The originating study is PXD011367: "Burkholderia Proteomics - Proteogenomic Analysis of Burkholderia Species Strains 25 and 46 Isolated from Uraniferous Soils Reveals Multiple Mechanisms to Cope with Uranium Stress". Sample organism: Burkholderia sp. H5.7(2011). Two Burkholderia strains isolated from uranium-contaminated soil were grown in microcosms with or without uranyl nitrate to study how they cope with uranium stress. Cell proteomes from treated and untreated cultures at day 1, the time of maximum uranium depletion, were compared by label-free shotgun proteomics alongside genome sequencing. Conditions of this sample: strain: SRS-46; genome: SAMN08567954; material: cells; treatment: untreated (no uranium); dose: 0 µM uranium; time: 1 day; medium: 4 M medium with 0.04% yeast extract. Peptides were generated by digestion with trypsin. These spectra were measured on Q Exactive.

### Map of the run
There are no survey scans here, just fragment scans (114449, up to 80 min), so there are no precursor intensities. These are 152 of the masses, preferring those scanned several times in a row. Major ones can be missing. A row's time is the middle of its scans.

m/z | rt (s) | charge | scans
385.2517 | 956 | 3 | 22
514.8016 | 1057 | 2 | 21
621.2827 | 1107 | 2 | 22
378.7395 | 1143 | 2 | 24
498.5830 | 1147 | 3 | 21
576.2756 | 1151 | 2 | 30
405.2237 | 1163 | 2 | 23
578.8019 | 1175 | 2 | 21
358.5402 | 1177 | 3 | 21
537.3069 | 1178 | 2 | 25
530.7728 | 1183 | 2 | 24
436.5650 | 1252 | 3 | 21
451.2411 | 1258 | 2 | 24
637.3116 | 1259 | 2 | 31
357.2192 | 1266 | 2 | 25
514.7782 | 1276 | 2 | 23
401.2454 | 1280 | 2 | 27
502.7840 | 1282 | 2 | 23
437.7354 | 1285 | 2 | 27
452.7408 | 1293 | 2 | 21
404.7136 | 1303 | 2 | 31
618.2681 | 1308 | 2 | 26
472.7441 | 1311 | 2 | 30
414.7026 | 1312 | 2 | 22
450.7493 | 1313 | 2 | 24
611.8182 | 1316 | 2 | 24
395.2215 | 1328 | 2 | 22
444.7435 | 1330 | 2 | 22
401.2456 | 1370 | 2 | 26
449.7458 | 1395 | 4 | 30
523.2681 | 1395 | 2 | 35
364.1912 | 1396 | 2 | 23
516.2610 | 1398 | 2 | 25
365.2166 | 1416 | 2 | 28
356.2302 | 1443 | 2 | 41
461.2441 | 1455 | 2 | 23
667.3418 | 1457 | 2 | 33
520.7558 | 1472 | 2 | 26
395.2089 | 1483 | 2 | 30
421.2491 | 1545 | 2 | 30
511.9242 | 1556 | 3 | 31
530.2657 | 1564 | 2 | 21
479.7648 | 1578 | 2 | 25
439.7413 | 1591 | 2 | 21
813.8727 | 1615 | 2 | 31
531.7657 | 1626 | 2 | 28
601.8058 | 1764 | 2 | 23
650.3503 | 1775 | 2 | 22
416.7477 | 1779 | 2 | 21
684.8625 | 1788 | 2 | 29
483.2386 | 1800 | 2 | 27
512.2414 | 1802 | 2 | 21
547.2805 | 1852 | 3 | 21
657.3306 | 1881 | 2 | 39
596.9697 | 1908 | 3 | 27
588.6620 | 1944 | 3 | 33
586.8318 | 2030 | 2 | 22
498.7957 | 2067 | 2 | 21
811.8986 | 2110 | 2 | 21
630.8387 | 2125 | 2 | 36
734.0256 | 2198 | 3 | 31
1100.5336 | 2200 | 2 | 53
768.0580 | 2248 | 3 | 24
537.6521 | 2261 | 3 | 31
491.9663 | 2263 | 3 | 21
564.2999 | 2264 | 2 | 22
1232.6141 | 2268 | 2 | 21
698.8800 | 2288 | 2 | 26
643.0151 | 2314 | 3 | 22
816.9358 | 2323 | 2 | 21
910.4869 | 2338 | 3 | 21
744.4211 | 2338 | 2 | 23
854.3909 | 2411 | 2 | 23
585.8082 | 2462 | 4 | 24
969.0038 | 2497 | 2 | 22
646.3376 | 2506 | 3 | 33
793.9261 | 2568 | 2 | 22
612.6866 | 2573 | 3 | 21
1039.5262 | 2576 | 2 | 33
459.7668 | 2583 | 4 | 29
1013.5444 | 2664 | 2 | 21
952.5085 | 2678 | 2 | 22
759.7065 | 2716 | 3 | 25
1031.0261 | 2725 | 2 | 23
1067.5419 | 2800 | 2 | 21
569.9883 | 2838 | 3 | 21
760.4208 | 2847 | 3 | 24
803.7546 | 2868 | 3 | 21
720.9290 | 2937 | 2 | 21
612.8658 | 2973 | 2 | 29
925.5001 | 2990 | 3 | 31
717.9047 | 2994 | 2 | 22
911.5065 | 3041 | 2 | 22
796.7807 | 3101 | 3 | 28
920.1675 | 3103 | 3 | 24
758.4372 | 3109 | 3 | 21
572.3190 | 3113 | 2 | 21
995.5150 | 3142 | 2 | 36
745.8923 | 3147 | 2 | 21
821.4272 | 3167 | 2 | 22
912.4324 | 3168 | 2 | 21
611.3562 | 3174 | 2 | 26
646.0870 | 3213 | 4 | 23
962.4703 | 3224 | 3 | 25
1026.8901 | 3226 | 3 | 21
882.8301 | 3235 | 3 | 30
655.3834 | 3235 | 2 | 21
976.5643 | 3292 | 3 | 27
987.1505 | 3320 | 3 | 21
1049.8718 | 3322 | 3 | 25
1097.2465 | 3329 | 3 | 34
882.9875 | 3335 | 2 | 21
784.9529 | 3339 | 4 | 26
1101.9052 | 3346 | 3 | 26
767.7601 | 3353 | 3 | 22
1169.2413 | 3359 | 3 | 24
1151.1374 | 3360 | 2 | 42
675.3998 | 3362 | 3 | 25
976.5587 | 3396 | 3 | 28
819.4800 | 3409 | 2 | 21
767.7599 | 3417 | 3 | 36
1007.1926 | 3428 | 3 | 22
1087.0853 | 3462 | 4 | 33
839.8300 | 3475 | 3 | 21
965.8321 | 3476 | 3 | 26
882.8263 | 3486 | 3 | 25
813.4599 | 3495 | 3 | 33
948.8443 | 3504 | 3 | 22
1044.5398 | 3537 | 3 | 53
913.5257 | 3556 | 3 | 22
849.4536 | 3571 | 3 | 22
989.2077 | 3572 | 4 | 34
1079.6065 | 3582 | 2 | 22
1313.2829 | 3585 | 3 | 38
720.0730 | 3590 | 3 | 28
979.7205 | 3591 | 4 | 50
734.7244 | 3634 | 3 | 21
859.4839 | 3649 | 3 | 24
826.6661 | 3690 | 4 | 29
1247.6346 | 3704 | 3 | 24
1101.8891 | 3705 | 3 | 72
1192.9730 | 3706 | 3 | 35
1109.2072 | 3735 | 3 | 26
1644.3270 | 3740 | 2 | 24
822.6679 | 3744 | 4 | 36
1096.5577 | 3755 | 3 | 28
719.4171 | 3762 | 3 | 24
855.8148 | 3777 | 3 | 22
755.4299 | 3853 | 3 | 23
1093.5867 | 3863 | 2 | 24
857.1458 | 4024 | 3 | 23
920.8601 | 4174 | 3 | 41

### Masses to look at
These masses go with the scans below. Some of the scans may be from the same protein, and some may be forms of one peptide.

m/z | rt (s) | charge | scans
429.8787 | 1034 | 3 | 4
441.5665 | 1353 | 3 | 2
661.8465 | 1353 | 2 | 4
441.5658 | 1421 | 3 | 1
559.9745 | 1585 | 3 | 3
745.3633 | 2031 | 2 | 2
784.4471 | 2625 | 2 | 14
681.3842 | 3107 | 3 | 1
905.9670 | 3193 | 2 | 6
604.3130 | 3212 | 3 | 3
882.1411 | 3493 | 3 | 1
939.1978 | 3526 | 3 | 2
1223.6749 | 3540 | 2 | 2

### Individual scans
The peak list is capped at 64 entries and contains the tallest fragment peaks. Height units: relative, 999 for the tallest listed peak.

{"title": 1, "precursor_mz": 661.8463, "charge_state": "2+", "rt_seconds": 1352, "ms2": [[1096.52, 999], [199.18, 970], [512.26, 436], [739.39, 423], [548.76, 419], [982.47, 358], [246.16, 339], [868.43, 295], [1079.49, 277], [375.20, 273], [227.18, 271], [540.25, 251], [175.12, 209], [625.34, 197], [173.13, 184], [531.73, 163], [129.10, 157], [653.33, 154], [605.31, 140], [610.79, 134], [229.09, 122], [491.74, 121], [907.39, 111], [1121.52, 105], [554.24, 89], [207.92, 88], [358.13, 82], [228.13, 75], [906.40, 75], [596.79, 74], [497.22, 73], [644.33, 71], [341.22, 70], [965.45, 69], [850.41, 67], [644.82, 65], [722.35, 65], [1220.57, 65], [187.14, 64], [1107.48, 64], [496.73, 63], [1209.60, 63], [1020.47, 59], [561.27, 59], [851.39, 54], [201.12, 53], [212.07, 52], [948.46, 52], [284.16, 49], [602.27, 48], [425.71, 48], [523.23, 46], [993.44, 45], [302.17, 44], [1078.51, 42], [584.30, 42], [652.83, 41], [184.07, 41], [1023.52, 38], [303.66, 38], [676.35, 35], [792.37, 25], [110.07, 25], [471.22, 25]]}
Putative peptide: LINNENLHEAR
Estimated confidence: 0.99
Protein: TetR family transcriptional regulator (WI38_13960, A0A124KXU2, Burkholderia ubonensis)
Peak annotations: 110.07 imm(H); 175.12 y1; 199.18 a2; 227.18 b2; 228.13 internal IN; 229.09 internal NN; 246.16 y2; 341.22 b3; 358.13 internal NNE; 375.20 y3; 425.71 y7-H2O++; 471.22 internal INNE; 491.74 y8++; 512.26 y4; 540.25 y9-NH3++; 548.76 y9++; 584.30 b5; 596.79 y10-NH3++; 605.31 y10++; 625.34 y5; 653.33 precursor-NH3++; 739.39 y6; 850.41 y7-H2O; 868.43 y7; 965.45 y8-NH3; 982.47 y8; 1078.51 y9-H2O; 1079.49 y9-NH3; 1096.52 y9; 1209.60 y10

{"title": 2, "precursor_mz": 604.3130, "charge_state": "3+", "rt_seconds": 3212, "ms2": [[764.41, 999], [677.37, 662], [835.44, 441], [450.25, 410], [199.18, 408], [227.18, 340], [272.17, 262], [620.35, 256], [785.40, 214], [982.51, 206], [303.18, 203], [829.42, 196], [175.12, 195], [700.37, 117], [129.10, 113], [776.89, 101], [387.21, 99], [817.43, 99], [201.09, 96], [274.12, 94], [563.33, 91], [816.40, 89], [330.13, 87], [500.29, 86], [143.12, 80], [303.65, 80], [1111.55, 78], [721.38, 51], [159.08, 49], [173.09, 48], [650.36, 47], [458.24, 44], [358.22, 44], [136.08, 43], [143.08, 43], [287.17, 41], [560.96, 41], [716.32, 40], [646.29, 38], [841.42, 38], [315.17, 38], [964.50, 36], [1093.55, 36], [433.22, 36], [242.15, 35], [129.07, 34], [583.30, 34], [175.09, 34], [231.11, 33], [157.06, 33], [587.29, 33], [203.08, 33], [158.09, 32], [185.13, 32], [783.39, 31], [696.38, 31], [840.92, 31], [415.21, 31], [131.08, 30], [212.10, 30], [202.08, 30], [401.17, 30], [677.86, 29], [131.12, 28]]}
Putative peptide: ILMAAAEEFASGGLFGAR
Estimated confidence: 0.99
Protein: TetR family transcriptional regulator (WI38_13960, A0A124KXU2, Burkholderia ubonensis)
Peak annotations: 129.07 internal GA; 131.08 internal AS-CO; 143.08 internal AA; 158.09 y1-NH3; 159.08 internal AS; 173.09 internal AE-CO; 175.09 internal MA-CO; 175.12 y1; 199.18 a2; 201.09 internal AE; 202.08 internal SGG; 203.08 internal MA; 227.18 b2; 274.12 internal MAA; 303.18 y3; 315.17 internal SGGL; 330.13 internal AEE; 358.22 b3; 387.21 internal LMAA; 401.17 internal AAEE; 433.22 y4-NH3; 450.25 y4; 500.29 b5; 563.33 y5; 620.35 y6; 677.37 y7; 700.37 b7; 764.41 y8; 817.43 y9-H2O; 829.42 b8; 835.44 y9; 964.50 y10-H2O; 982.51 y10; 1093.55 y11-H2O; 1111.55 y11

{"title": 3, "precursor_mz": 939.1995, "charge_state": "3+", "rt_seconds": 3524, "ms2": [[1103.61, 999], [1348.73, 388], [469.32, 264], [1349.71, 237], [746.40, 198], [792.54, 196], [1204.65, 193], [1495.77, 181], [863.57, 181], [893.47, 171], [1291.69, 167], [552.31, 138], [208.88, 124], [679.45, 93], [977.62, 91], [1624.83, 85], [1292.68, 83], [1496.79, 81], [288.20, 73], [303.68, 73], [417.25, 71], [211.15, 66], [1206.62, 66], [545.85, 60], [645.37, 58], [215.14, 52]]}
Putative peptide: AAVKVPILANLTEFGSTPLFTLDELR
Estimated confidence: 0.99
Protein: 2-methylisocitrate lyase (prpB, A0AAQ0JPE6, Burkholderia cepacia)
Peak annotations: 211.15 internal PI; 288.20 y2; 417.25 y3; 469.32 b5; 545.85 b11++; 552.31 y9++; 645.37 y5; 679.45 b7; 746.40 y6; 792.54 b8; 863.57 b9; 893.47 y7; 977.62 b10; 1103.61 y9; 1204.65 y10; 1291.69 y11; 1348.73 y12; 1495.77 y13; 1624.83 y14

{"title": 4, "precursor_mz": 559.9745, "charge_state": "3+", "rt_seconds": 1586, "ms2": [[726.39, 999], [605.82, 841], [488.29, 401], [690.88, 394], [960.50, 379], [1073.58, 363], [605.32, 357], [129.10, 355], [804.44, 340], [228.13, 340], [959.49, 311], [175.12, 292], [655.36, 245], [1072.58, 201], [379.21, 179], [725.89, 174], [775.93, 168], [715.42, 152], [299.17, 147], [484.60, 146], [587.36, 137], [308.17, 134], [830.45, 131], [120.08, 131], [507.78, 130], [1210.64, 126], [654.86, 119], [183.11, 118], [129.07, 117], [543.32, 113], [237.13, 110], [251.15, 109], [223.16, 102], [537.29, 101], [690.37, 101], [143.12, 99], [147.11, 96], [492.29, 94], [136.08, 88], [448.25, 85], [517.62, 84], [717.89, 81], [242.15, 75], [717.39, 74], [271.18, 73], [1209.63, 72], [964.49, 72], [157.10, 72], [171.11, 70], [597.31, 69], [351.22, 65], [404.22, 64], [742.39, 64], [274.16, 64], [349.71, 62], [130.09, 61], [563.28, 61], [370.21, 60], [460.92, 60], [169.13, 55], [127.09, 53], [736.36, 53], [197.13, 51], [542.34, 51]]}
Putative peptide: AGVAAVHLEDQVGQKR
Estimated confidence: 0.99
Protein: 2-methylisocitrate lyase (prpB, A0AAQ0JPE6, Burkholderia cepacia)
Peak annotations: 129.07 b2; 175.12 y1; 228.13 b3; 242.15 internal VAA; 271.18 a4; 299.17 b4; 308.17 internal AVH; 349.71 y6-NH3++; 370.21 b5; 379.21 internal AAVH; 488.29 y4; 587.36 y5; 605.32 y10++; 654.86 y11++; 690.37 y12++; 715.42 y6; 725.89 y13++; 830.45 y7; 959.49 y8; 1072.58 y9; 1209.63 y10

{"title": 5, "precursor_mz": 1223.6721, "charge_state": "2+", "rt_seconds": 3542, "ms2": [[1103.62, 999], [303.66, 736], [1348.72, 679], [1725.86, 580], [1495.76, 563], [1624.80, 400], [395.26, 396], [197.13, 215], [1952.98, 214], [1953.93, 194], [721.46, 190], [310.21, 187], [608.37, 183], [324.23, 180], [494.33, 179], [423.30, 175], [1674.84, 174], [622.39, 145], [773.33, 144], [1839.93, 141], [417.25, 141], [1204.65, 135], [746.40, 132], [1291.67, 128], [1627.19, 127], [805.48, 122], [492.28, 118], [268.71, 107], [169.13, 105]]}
Against scan 3, the neutral mass is about 369.25 Da lighter. The peaks in common include scan 3's y3, y6, y9, y10, y11, y12, y13 and y14. Moved by the same mass: scan 3's b7 to 310.21 (b3 here), b8 to 423.30 (b4 here), b9 to 494.33 (b5 here), b10 to 608.37 (b6 here).
Putative peptide: VPILANLTEFGSTPLFTLDELR
Estimated confidence: 0.99
Protein: 2-methylisocitrate lyase (prpB, A0AAQ0JPE6, Burkholderia cepacia)
Peak annotations: 169.13 a2; 197.13 b2; 310.21 b3; 324.23 internal PIL; 395.26 internal PILA; 417.25 y3; 423.30 b4; 494.33 b5; 608.37 b6; 721.46 b7; 746.40 y6; 805.48 b8-NH3; 1103.62 y9; 1204.65 y10; 1291.67 y11; 1348.72 y12; 1495.76 y13; 1624.80 y14; 1725.86 y15; 1952.98 y17

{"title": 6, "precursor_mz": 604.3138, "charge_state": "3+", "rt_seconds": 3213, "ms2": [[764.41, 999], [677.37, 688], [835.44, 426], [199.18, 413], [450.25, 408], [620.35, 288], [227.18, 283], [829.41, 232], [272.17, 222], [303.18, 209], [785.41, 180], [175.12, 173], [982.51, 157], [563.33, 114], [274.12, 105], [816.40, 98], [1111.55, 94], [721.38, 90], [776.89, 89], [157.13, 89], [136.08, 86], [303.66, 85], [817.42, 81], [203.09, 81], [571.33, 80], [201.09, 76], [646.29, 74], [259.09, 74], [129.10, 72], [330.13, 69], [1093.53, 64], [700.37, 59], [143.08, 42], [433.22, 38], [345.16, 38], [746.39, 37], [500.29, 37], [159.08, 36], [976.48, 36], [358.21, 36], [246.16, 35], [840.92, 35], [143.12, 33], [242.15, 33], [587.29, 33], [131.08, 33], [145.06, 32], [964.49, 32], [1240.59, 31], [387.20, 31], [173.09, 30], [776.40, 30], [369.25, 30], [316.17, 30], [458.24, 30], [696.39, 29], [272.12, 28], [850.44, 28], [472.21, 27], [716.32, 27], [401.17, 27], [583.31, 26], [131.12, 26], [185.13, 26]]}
Same precursor as scan 2 and at about the same time. The peaks in common include that scan's y4, y5, y6, y7, y8, y9, y10 and y11.
Putative peptide: ILMAAAEEFASGGLFGAR
Estimated confidence: 0.99
Protein: TetR family transcriptional regulator (WI38_13960, A0A124KXU2, Burkholderia ubonensis)
Peak annotations: 131.08 internal AS-CO; 143.08 internal AA; 145.06 internal SG; 159.08 internal AS; 173.09 internal AE-CO; 175.12 y1; 199.18 a2; 201.09 internal AE; 203.09 internal MA; 227.18 b2; 246.16 y2; 259.09 internal EE; 272.12 internal AAE; 274.12 internal MAA; 303.18 y3; 345.16 internal MAAA; 358.21 b3; 387.20 internal LMAA; 401.17 internal AAEE; 433.22 y4-NH3; 450.25 y4; 500.29 b5; 563.33 y5; 571.33 b6; 620.35 y6; 677.37 y7; 700.37 b7; 746.39 y8-H2O; 764.41 y8; 829.41 b8; 835.44 y9; 964.49 y10-H2O; 976.48 b9; 982.51 y10; 1093.53 y11-H2O; 1111.55 y11; 1240.59 y12

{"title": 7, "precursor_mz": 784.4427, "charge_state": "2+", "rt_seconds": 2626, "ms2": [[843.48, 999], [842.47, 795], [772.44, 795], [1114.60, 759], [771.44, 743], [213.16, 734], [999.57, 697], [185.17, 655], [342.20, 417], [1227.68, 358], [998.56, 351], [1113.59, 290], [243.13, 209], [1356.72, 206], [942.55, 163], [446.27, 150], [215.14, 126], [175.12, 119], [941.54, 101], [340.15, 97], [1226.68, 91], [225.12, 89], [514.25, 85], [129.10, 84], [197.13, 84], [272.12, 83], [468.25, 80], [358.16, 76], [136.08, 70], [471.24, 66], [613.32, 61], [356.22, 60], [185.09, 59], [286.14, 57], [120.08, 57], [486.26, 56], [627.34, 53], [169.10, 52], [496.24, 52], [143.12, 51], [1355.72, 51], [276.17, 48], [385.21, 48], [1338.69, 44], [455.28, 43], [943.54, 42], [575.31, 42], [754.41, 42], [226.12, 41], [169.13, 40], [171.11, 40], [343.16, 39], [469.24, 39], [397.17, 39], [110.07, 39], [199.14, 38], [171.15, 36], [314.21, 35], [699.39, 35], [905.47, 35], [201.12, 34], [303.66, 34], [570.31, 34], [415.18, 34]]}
Putative peptide: unassigned

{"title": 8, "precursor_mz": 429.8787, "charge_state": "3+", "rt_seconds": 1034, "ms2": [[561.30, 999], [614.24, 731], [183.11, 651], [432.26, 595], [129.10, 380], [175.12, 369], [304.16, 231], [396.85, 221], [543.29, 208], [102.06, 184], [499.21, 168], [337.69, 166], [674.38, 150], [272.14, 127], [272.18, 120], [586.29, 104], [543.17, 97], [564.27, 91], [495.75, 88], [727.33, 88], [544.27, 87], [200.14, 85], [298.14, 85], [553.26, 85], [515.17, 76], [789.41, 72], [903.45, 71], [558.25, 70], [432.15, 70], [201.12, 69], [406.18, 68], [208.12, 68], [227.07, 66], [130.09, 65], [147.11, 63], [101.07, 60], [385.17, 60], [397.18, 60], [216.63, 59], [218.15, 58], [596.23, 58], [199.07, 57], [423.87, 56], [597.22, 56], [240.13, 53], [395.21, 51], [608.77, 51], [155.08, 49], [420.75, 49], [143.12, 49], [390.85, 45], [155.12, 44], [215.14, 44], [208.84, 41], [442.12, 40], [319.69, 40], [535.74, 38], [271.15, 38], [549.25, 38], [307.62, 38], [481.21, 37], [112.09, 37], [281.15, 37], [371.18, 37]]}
Putative peptide: [Carbamyl]-MSNTHLQSAGAK
Estimated confidence: 0.40
Protein: 2-methylisocitrate lyase (prpB, A0AAQ0JPE6, Burkholderia cepacia), if the peptide is right
Peak annotations: 101.07 imm(Q); 129.10 y1-H2O; 130.09 y1-NH3; 147.11 y1; 200.14 y2-H2O; 201.12 y2-NH3; 208.12 y5-H2O++; 218.15 y2; 272.14 y6-H2O++; 281.15 y6++; 307.62 b5++; 337.69 y7++; 423.87 precursor-H2O+++; 535.74 b10++; 543.29 y6-H2O; 544.27 y6-NH3; 561.30 y6; 596.23 b5-H2O; 597.22 b5-NH3; 614.24 b5; 674.38 y7; 727.33 b6

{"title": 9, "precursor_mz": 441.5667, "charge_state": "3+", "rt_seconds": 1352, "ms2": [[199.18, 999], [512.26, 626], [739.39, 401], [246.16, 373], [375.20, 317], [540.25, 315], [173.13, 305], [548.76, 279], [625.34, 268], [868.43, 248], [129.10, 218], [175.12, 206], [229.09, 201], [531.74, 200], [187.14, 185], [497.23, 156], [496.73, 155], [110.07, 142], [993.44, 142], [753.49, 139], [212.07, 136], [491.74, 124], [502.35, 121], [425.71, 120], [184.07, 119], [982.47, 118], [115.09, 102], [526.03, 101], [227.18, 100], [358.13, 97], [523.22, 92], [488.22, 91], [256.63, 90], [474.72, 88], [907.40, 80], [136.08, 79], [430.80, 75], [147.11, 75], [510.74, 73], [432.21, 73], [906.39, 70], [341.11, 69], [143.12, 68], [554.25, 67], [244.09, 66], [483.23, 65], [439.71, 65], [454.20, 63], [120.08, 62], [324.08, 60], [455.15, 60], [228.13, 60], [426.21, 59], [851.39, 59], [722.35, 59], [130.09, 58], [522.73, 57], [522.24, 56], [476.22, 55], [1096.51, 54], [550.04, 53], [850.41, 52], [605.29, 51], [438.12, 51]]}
Same neutral mass as scan 1, in a different charge state and at about the same time. Recurring here: that scan's y4, y5, y6, y7, y8, y8++, y9 and y9++.
Putative peptide: LINNENLHEAR
Estimated confidence: 0.99
Protein: TetR family transcriptional regulator (WI38_13960, A0A124KXU2, Burkholderia ubonensis)
Peak annotations: 110.07 imm(H); 175.12 y1; 199.18 a2; 227.18 b2; 228.13 internal IN; 229.09 internal NN; 244.09 internal NE; 246.16 y2; 256.63 y4++; 358.13 internal NNE; 375.20 y3; 425.71 y7-H2O++; 426.21 y7-NH3++; 483.23 y8-NH3++; 491.74 y8++; 512.26 y4; 540.25 y9-NH3++; 548.76 y9++; 625.34 y5; 739.39 y6; 850.41 y7-H2O; 868.43 y7; 982.47 y8; 1096.51 y9

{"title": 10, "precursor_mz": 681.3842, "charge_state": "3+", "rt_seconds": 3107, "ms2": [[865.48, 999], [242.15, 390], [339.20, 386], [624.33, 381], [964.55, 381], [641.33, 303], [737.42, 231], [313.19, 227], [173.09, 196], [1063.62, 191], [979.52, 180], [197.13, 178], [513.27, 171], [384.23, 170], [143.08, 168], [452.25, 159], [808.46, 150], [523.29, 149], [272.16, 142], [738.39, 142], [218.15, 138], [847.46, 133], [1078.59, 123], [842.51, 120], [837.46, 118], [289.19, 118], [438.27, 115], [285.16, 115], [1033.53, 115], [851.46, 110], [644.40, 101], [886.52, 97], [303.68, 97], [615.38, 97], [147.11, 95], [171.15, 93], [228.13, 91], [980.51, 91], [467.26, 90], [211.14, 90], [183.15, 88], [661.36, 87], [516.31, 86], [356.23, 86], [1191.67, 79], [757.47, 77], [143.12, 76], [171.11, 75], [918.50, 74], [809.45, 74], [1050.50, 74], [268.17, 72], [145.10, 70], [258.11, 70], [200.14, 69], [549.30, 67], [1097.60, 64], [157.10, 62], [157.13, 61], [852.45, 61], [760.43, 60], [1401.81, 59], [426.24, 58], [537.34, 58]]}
Putative peptide: AAVAAEQPLQVVGAITAYAAK
Estimated confidence: 0.99
Protein: 2-methylisocitrate lyase (prpB, A0AAQ0JPE6, Burkholderia cepacia)
Peak annotations: 143.08 b2; 143.12 internal AV-CO; 145.10 y3++; 147.11 y1; 157.10 internal VG; 171.11 internal AV; 173.09 internal TA; 183.15 internal PL-CO; 200.14 y2-H2O; 211.14 internal PL; 218.15 y2; 228.13 internal QV; 242.15 b3; 258.11 internal EQ; 272.16 y3-NH3; 289.19 y3; 313.19 b4; 339.20 internal QPL; 356.23 a5; 384.23 b5; 438.27 internal PLQV; 452.25 y4; 467.26 internal QPLQ; 513.27 b6; 523.29 y5; 537.34 internal PLQVV; 624.33 y6; 641.33 b7; 737.42 y7; 808.46 y8; 847.46 y9-H2O; 851.46 b9; 865.48 y9; 964.55 y10; 979.52 b10; 1063.62 y11; 1078.59 b11; 1191.67 y12; 1401.81 y14

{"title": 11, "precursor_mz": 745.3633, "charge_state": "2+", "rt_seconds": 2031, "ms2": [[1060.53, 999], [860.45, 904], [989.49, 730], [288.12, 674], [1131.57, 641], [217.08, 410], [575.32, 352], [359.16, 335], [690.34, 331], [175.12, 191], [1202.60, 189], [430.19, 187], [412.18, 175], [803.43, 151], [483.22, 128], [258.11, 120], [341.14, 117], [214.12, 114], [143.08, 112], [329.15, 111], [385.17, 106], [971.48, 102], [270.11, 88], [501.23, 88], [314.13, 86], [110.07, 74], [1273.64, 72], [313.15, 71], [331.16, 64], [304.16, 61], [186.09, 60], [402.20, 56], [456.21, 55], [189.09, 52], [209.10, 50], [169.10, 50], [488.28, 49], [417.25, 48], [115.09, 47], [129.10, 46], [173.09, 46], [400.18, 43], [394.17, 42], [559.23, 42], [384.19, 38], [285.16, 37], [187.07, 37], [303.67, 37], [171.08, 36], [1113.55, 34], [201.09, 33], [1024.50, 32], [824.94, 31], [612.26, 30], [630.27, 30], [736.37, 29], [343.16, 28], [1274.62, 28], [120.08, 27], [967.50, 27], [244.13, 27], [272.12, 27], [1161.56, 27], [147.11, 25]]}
Putative peptide: TDAAAAEGIDSAIER
Estimated confidence: 0.99
Protein: 2-methylisocitrate lyase (prpB, A0AAQ0JPE6, Burkholderia cepacia)
Peak annotations: 115.09 internal AA-CO; 143.08 internal AA; 173.09 internal AE-CO; 175.12 y1; 187.07 internal DA; 189.09 a2; 201.09 internal AE; 214.12 internal AAA; 217.08 b2; 258.11 internal DAA; 270.11 b3-H2O; 272.12 internal AAE; 285.16 internal AAAA; 288.12 b3; 304.16 y2; 329.15 internal DAAA; 331.16 a4; 341.14 b4-H2O; 343.16 internal AAAE; 359.16 b4; 402.20 a5; 412.18 b5-H2O; 417.25 y3; 430.19 b5; 483.22 b6-H2O; 488.28 y4; 501.23 b6; 575.32 y5; 612.26 b7-H2O; 630.27 b7; 690.34 y6; 803.43 y7; 860.45 y8; 971.48 y9-H2O; 989.49 y9; 1060.53 y10; 1113.55 y11-H2O; 1131.57 y11; 1202.60 y12; 1273.64 y13

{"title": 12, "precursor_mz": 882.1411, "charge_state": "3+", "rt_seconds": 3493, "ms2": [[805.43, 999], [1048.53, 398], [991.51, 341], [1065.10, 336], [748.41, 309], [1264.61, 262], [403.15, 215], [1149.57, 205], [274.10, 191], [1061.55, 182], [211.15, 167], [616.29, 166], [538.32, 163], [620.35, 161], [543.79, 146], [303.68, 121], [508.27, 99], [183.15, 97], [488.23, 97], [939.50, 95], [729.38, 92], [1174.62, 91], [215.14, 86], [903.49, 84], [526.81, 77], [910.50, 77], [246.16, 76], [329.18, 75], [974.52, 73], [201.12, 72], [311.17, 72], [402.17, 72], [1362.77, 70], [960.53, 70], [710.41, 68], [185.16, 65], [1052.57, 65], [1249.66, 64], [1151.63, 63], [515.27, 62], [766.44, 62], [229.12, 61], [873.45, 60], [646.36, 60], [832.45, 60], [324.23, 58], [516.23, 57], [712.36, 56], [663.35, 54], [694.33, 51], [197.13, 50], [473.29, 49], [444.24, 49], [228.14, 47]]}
Putative peptide: ITNATDLPLLVDIDTGWGGAFNIAR as its M+1 isotope
Estimated confidence: 0.99
Protein: 2-methylisocitrate lyase (prpB, A0AAQ0JPE6, Burkholderia cepacia)
Peak annotations: 183.15 internal LP-CO; 197.13 b2-H2O; 201.12 internal DL-CO; 211.15 internal LP; 215.14 b2; 228.14 internal NI; 229.12 internal DL; 246.16 y2; 274.10 internal DTG; 311.17 b3-H2O; 324.23 internal LPL; 329.18 b3; 473.29 y4; 538.32 internal PLLVD; 616.29 b6; 620.35 y5; 712.36 b7-NH3; 729.38 b7; 748.41 y7; 805.43 y8; 939.50 b9; 991.51 y9; 1048.53 y10; 1149.57 y11; 1249.66 b12-NH3; 1264.61 y12; 1362.77 b13-NH3

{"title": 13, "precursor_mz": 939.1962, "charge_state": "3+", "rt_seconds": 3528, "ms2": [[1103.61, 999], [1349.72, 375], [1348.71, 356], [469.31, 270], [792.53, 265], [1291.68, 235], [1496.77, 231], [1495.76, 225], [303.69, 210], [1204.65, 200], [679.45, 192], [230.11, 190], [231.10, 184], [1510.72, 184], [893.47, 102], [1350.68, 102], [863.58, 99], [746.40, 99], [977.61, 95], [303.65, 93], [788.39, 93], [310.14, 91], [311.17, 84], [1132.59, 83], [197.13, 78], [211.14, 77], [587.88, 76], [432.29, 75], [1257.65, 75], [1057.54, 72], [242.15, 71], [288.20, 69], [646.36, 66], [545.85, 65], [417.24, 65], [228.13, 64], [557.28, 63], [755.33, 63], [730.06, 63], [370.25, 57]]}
Same precursor as scan 3 and at about the same time. The peaks in common include scan 3's y3, y6, y7, y9, y10, y11, y12 and y13.
Putative peptide: AAVKVPILANLTEFGSTPLFTLDELR
Estimated confidence: 0.99
Protein: 2-methylisocitrate lyase (prpB, A0AAQ0JPE6, Burkholderia cepacia)
Peak annotations: 197.13 internal VP; 211.14 internal PI; 228.13 internal NL; 231.10 internal TE; 242.15 b3; 288.20 y2; 370.25 b4; 417.24 y3; 432.29 b9++; 469.31 b5; 545.85 b11++; 646.36 y11++; 679.45 b7; 746.40 y6; 792.53 b8; 863.58 b9; 893.47 y7; 977.61 b10; 1103.61 y9; 1204.65 y10; 1291.68 y11; 1348.71 y12; 1349.72 y12 M+1; 1495.76 y13; 1496.77 y13 M+1

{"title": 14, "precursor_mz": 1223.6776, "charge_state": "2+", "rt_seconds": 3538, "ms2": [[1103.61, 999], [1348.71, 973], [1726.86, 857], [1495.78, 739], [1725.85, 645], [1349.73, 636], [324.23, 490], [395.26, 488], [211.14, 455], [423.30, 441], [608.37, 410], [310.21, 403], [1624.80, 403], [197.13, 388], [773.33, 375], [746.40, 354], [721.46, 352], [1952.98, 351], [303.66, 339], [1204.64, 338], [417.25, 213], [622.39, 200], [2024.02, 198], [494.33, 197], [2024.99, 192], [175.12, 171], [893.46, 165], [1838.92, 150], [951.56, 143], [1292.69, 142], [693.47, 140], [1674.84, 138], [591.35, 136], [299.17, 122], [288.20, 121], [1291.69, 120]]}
Same precursor as scan 5 and at about the same time. Shared peaks include scan 5's y9, y10, y11, y12, y13, y14, y15 and y17.
Putative peptide: VPILANLTEFGSTPLFTLDELR
Estimated confidence: 0.99
Protein: 2-methylisocitrate lyase (prpB, A0AAQ0JPE6, Burkholderia cepacia)
Peak annotations: 175.12 y1; 197.13 b2; 211.14 internal PI; 288.20 y2; 299.17 internal LAN; 310.21 b3; 324.23 internal PIL; 395.26 internal PILA; 417.25 y3; 423.30 b4; 494.33 b5; 591.35 b6-NH3; 608.37 b6; 721.46 b7; 746.40 y6; 893.46 y7; 951.56 b9; 1103.61 y9; 1204.64 y10; 1291.69 y11; 1292.69 y11 M+1; 1348.71 y12; 1495.78 y13; 1624.80 y14; 1725.85 y15; 1726.86 y15 M+1; 1952.98 y17; 2024.02 y18

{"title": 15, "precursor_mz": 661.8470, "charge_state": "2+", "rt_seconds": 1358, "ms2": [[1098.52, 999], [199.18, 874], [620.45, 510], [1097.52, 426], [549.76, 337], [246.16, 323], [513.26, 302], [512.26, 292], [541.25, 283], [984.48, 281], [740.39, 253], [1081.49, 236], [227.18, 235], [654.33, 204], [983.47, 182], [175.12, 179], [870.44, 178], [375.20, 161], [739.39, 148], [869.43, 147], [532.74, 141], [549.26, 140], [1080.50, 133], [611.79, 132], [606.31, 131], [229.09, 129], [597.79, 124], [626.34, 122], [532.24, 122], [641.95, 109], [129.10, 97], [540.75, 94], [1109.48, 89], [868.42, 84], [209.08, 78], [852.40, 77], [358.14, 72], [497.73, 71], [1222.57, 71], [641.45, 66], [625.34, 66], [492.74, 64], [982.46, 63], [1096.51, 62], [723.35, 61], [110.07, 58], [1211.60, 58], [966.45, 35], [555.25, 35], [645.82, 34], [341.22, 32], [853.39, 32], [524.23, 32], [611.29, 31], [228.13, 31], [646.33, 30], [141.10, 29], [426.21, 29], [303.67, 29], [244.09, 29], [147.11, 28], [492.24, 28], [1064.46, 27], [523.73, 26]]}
Same neutral mass as scan 9, at another charge and at about the same time. Shared peaks include scan 9's y2, y3, y4, y5, y6, y7, y8 and y9.
Putative peptide: LINNENLHEAR
Estimated confidence: 0.99
Protein: TetR family transcriptional regulator (WI38_13960, A0A124KXU2, Burkholderia ubonensis)
Peak annotations: 110.07 imm(H); 175.12 y1; 199.18 a2; 227.18 b2; 246.16 y2; 341.22 b3; 358.14 internal NNE; 375.20 y3; 426.21 y7-NH3++; 512.26 y4; 625.34 y5; 739.39 y6; 868.42 y7; 982.46 y8; 1096.51 y9

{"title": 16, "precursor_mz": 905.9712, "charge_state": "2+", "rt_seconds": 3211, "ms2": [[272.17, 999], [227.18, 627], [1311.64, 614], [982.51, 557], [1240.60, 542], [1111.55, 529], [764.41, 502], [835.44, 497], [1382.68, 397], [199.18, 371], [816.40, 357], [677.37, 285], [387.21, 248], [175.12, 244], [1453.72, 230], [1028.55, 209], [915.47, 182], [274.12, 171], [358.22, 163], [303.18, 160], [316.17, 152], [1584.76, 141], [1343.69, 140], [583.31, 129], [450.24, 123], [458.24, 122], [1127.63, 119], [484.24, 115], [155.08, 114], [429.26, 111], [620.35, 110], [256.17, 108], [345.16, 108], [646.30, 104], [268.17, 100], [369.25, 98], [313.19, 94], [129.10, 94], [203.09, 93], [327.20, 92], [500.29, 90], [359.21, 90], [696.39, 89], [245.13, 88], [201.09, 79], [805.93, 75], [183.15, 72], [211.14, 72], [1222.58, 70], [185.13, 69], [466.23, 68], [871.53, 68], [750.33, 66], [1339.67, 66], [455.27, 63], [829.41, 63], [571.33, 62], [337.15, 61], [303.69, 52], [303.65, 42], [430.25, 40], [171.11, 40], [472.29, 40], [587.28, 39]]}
Same neutral mass as scan 6, at another charge and at about the same time. The peaks in common include that scan's y4, y6, y7, y8, y9, y10, y11 and y12.
Putative peptide: ILMAAAEEFASGGLFGAR
Estimated confidence: 0.99
Protein: TetR family transcriptional regulator (WI38_13960, A0A124KXU2, Burkholderia ubonensis)
Peak annotations: 171.11 internal GL; 175.12 y1; 199.18 a2; 201.09 internal AE; 203.09 internal MA; 227.18 b2; 245.13 internal LM; 274.12 internal MAA; 303.18 y3; 316.17 internal LMA; 345.16 internal MAAA; 358.22 b3; 387.21 internal LMAA; 429.26 b4; 450.24 y4; 472.29 a5; 500.29 b5; 571.33 b6; 620.35 y6; 677.37 y7; 764.41 y8; 829.41 b8; 835.44 y9; 982.51 y10; 1111.55 y11; 1222.58 y12-H2O; 1240.60 y12; 1311.64 y13; 1382.68 y14; 1453.72 y15; 1584.76 y16

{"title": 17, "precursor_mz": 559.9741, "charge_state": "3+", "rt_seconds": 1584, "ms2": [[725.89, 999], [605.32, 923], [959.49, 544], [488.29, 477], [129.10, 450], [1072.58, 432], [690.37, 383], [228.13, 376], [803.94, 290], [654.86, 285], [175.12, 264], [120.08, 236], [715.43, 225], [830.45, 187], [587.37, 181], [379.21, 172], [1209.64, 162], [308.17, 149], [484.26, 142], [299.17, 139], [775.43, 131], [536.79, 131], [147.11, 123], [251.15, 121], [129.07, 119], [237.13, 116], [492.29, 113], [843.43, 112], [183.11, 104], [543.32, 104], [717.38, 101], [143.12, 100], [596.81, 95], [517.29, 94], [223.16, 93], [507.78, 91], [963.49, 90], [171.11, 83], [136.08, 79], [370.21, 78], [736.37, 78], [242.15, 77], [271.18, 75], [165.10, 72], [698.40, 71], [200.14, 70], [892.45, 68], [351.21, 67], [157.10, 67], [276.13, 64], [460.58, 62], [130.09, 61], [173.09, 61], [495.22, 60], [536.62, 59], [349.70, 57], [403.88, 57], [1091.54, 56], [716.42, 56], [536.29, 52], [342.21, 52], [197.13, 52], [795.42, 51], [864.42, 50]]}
Same precursor as scan 4 and at about the same time. The peaks in common include that scan's y7, y8, y9, y10, y10++, y11++, y12++ and y13++.
Putative peptide: AGVAAVHLEDQVGQKR
Estimated confidence: 0.99
Protein: 2-methylisocitrate lyase (prpB, A0AAQ0JPE6, Burkholderia cepacia)
Peak annotations: 129.07 b2; 129.10 internal GV-CO; 143.12 internal VA-CO; 157.10 internal GV; 171.11 internal VA; 175.12 y1; 200.14 a3; 223.16 internal HL-CO; 228.13 b3; 237.13 internal VH; 242.15 internal VAA; 251.15 internal HL; 271.18 a4; 299.17 b4; 308.17 internal AVH; 342.21 a5; 349.70 y6-NH3++; 370.21 b5; 379.21 internal AAVH; 484.26 y13+++; 488.29 y4; 495.22 internal HLED; 517.29 y14+++; 536.29 y15+++; 536.62 y15+++ M+1; 536.79 y9++; 587.37 y5; 596.81 y10-NH3++; 605.32 y10++; 654.86 y11++; 690.37 y12++; 715.43 y6; 717.38 y13-NH3++; 725.89 y13++; 775.43 y14++; 795.42 y15-NH3++; 803.94 y15++; 830.45 y7; 959.49 y8; 963.49 b10; 1072.58 y9; 1091.54 b11; 1209.64 y10

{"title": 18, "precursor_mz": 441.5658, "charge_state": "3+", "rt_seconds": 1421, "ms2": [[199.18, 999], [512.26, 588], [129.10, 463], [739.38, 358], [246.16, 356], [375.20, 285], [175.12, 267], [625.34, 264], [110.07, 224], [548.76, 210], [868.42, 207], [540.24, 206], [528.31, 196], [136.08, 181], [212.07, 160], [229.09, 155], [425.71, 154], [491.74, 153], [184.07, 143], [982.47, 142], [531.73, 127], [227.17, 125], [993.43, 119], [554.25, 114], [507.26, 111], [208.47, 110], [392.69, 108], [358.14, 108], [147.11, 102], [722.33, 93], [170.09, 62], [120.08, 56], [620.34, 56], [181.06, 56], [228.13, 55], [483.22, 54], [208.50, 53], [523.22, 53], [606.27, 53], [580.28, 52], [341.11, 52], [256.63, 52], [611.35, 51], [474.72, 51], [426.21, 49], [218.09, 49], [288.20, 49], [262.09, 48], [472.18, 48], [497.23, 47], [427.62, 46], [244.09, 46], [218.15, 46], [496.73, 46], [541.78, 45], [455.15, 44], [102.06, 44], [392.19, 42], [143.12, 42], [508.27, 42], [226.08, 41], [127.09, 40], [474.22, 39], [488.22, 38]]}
Same neutral mass as scan 1, in a different charge state. The peaks in common include scan 1's y3, y4, y5, y6, y7, y8, y8++ and y9++.
Putative peptide: LINNENLHEAR
Estimated confidence: 0.99
Protein: TetR family transcriptional regulator (WI38_13960, A0A124KXU2, Burkholderia ubonensis)
Peak annotations: 102.06 imm(E); 110.07 imm(H); 175.12 y1; 199.18 a2; 226.08 internal NE-H2O; 227.17 b2; 228.13 internal IN; 229.09 internal NN; 244.09 internal NE; 246.16 y2; 256.63 y4++; 358.14 internal NNE; 375.20 y3; 425.71 y7-H2O++; 426.21 y7-NH3++; 472.18 internal NNEN; 483.22 y8-NH3++; 491.74 y8++; 512.26 y4; 540.24 y9-NH3++; 548.76 y9++; 625.34 y5; 739.38 y6; 868.42 y7; 982.47 y8

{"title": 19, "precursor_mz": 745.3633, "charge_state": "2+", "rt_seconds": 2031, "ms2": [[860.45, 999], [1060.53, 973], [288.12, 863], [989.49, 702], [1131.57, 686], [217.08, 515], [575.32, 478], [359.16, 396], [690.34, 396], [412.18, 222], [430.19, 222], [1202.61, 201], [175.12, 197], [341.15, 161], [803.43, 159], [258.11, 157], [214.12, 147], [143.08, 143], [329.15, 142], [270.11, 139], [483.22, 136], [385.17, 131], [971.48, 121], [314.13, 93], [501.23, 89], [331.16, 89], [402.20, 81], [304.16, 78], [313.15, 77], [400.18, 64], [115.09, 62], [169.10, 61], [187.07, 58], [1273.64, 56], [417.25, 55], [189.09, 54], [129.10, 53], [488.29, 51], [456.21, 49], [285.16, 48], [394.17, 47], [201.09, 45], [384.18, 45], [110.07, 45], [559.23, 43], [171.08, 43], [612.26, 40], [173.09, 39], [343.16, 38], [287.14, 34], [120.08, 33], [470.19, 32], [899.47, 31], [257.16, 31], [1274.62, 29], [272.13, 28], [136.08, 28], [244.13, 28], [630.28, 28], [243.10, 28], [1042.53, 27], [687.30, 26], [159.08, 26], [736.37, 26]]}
The same precursor as scan 11 and at about the same time. The peaks in common include that scan's y6, y7, y8, y9, y10, y11, y12 and y13.
Putative peptide: TDAAAAEGIDSAIER
Estimated confidence: 0.99
Protein: 2-methylisocitrate lyase (prpB, A0AAQ0JPE6, Burkholderia cepacia)
Peak annotations: 115.09 internal AA-CO; 143.08 internal AA; 159.08 internal SA; 173.09 internal AE-CO; 175.12 y1; 187.07 internal DA; 189.09 a2; 201.09 internal AE; 214.12 internal AAA; 217.08 b2; 258.11 internal DAA; 270.11 b3-H2O; 272.13 internal AAE; 285.16 internal AAAA; 287.14 y2-NH3; 288.12 b3; 304.16 y2; 329.15 internal DAAA; 331.16 a4; 341.15 b4-H2O; 343.16 internal AAAE; 359.16 b4; 402.20 a5; 412.18 b5-H2O; 417.25 y3; 430.19 b5; 483.22 b6-H2O; 488.29 y4; 501.23 b6; 575.32 y5; 612.26 b7-H2O; 630.28 b7; 687.30 b8; 690.34 y6; 803.43 y7; 860.45 y8; 971.48 y9-H2O; 989.49 y9; 1042.53 y10-H2O; 1060.53 y10; 1131.57 y11; 1202.61 y12; 1273.64 y13

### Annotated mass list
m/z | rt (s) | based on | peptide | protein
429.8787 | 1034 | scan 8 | [Carbamyl]-MSNTHLQSAGAK (only a guess) | prpB, if the peptide is right
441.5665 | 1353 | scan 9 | LINNENLHEAR | TetR family transcriptional regulator (A0A124KXU2)
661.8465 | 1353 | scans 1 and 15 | LINNENLHEAR | TetR family transcriptional regulator (A0A124KXU2)
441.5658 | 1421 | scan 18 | LINNENLHEAR | TetR family transcriptional regulator (A0A124KXU2)
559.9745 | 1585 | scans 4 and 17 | AGVAAVHLEDQVGQKR | prpB
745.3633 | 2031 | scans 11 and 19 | TDAAAAEGIDSAIER | prpB
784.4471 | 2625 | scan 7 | not assigned | -
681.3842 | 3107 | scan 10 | AAVAAEQPLQVVGAITAYAAK | prpB
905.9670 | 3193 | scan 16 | ILMAAAEEFASGGLFGAR | TetR family transcriptional regulator (A0A124KXU2)
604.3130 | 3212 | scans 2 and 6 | ILMAAAEEFASGGLFGAR | TetR family transcriptional regulator (A0A124KXU2)
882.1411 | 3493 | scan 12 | ITNATDLPLLVDIDTGWGGAFNIAR as its M+1 isotope | prpB
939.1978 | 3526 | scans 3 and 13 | AAVKVPILANLTEFGSTPLFTLDELR | prpB
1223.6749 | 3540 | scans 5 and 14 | VPILANLTEFGSTPLFTLDELR | prpB

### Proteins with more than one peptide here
- Scans 1, 2, 6, 9, 15, 16 and 18: 2 peptides of TetR family transcriptional regulator (WI38_13960, A0A124KXU2, Burkholderia ubonensis). These scans cover residues 17-34 and 109-119 of its 210 residues.
- Scans 3, 4, 5, 10, 11, 12, 13, 14, 17 and 19: 6 peptides of 2-methylisocitrate lyase (prpB, A0AAQ0JPE6, Burkholderia cepacia). These scans cover residues 15-35, 77-101, 109-124, 161-175 and 203-228 of its 297 residues. Scan 8 may belong here too.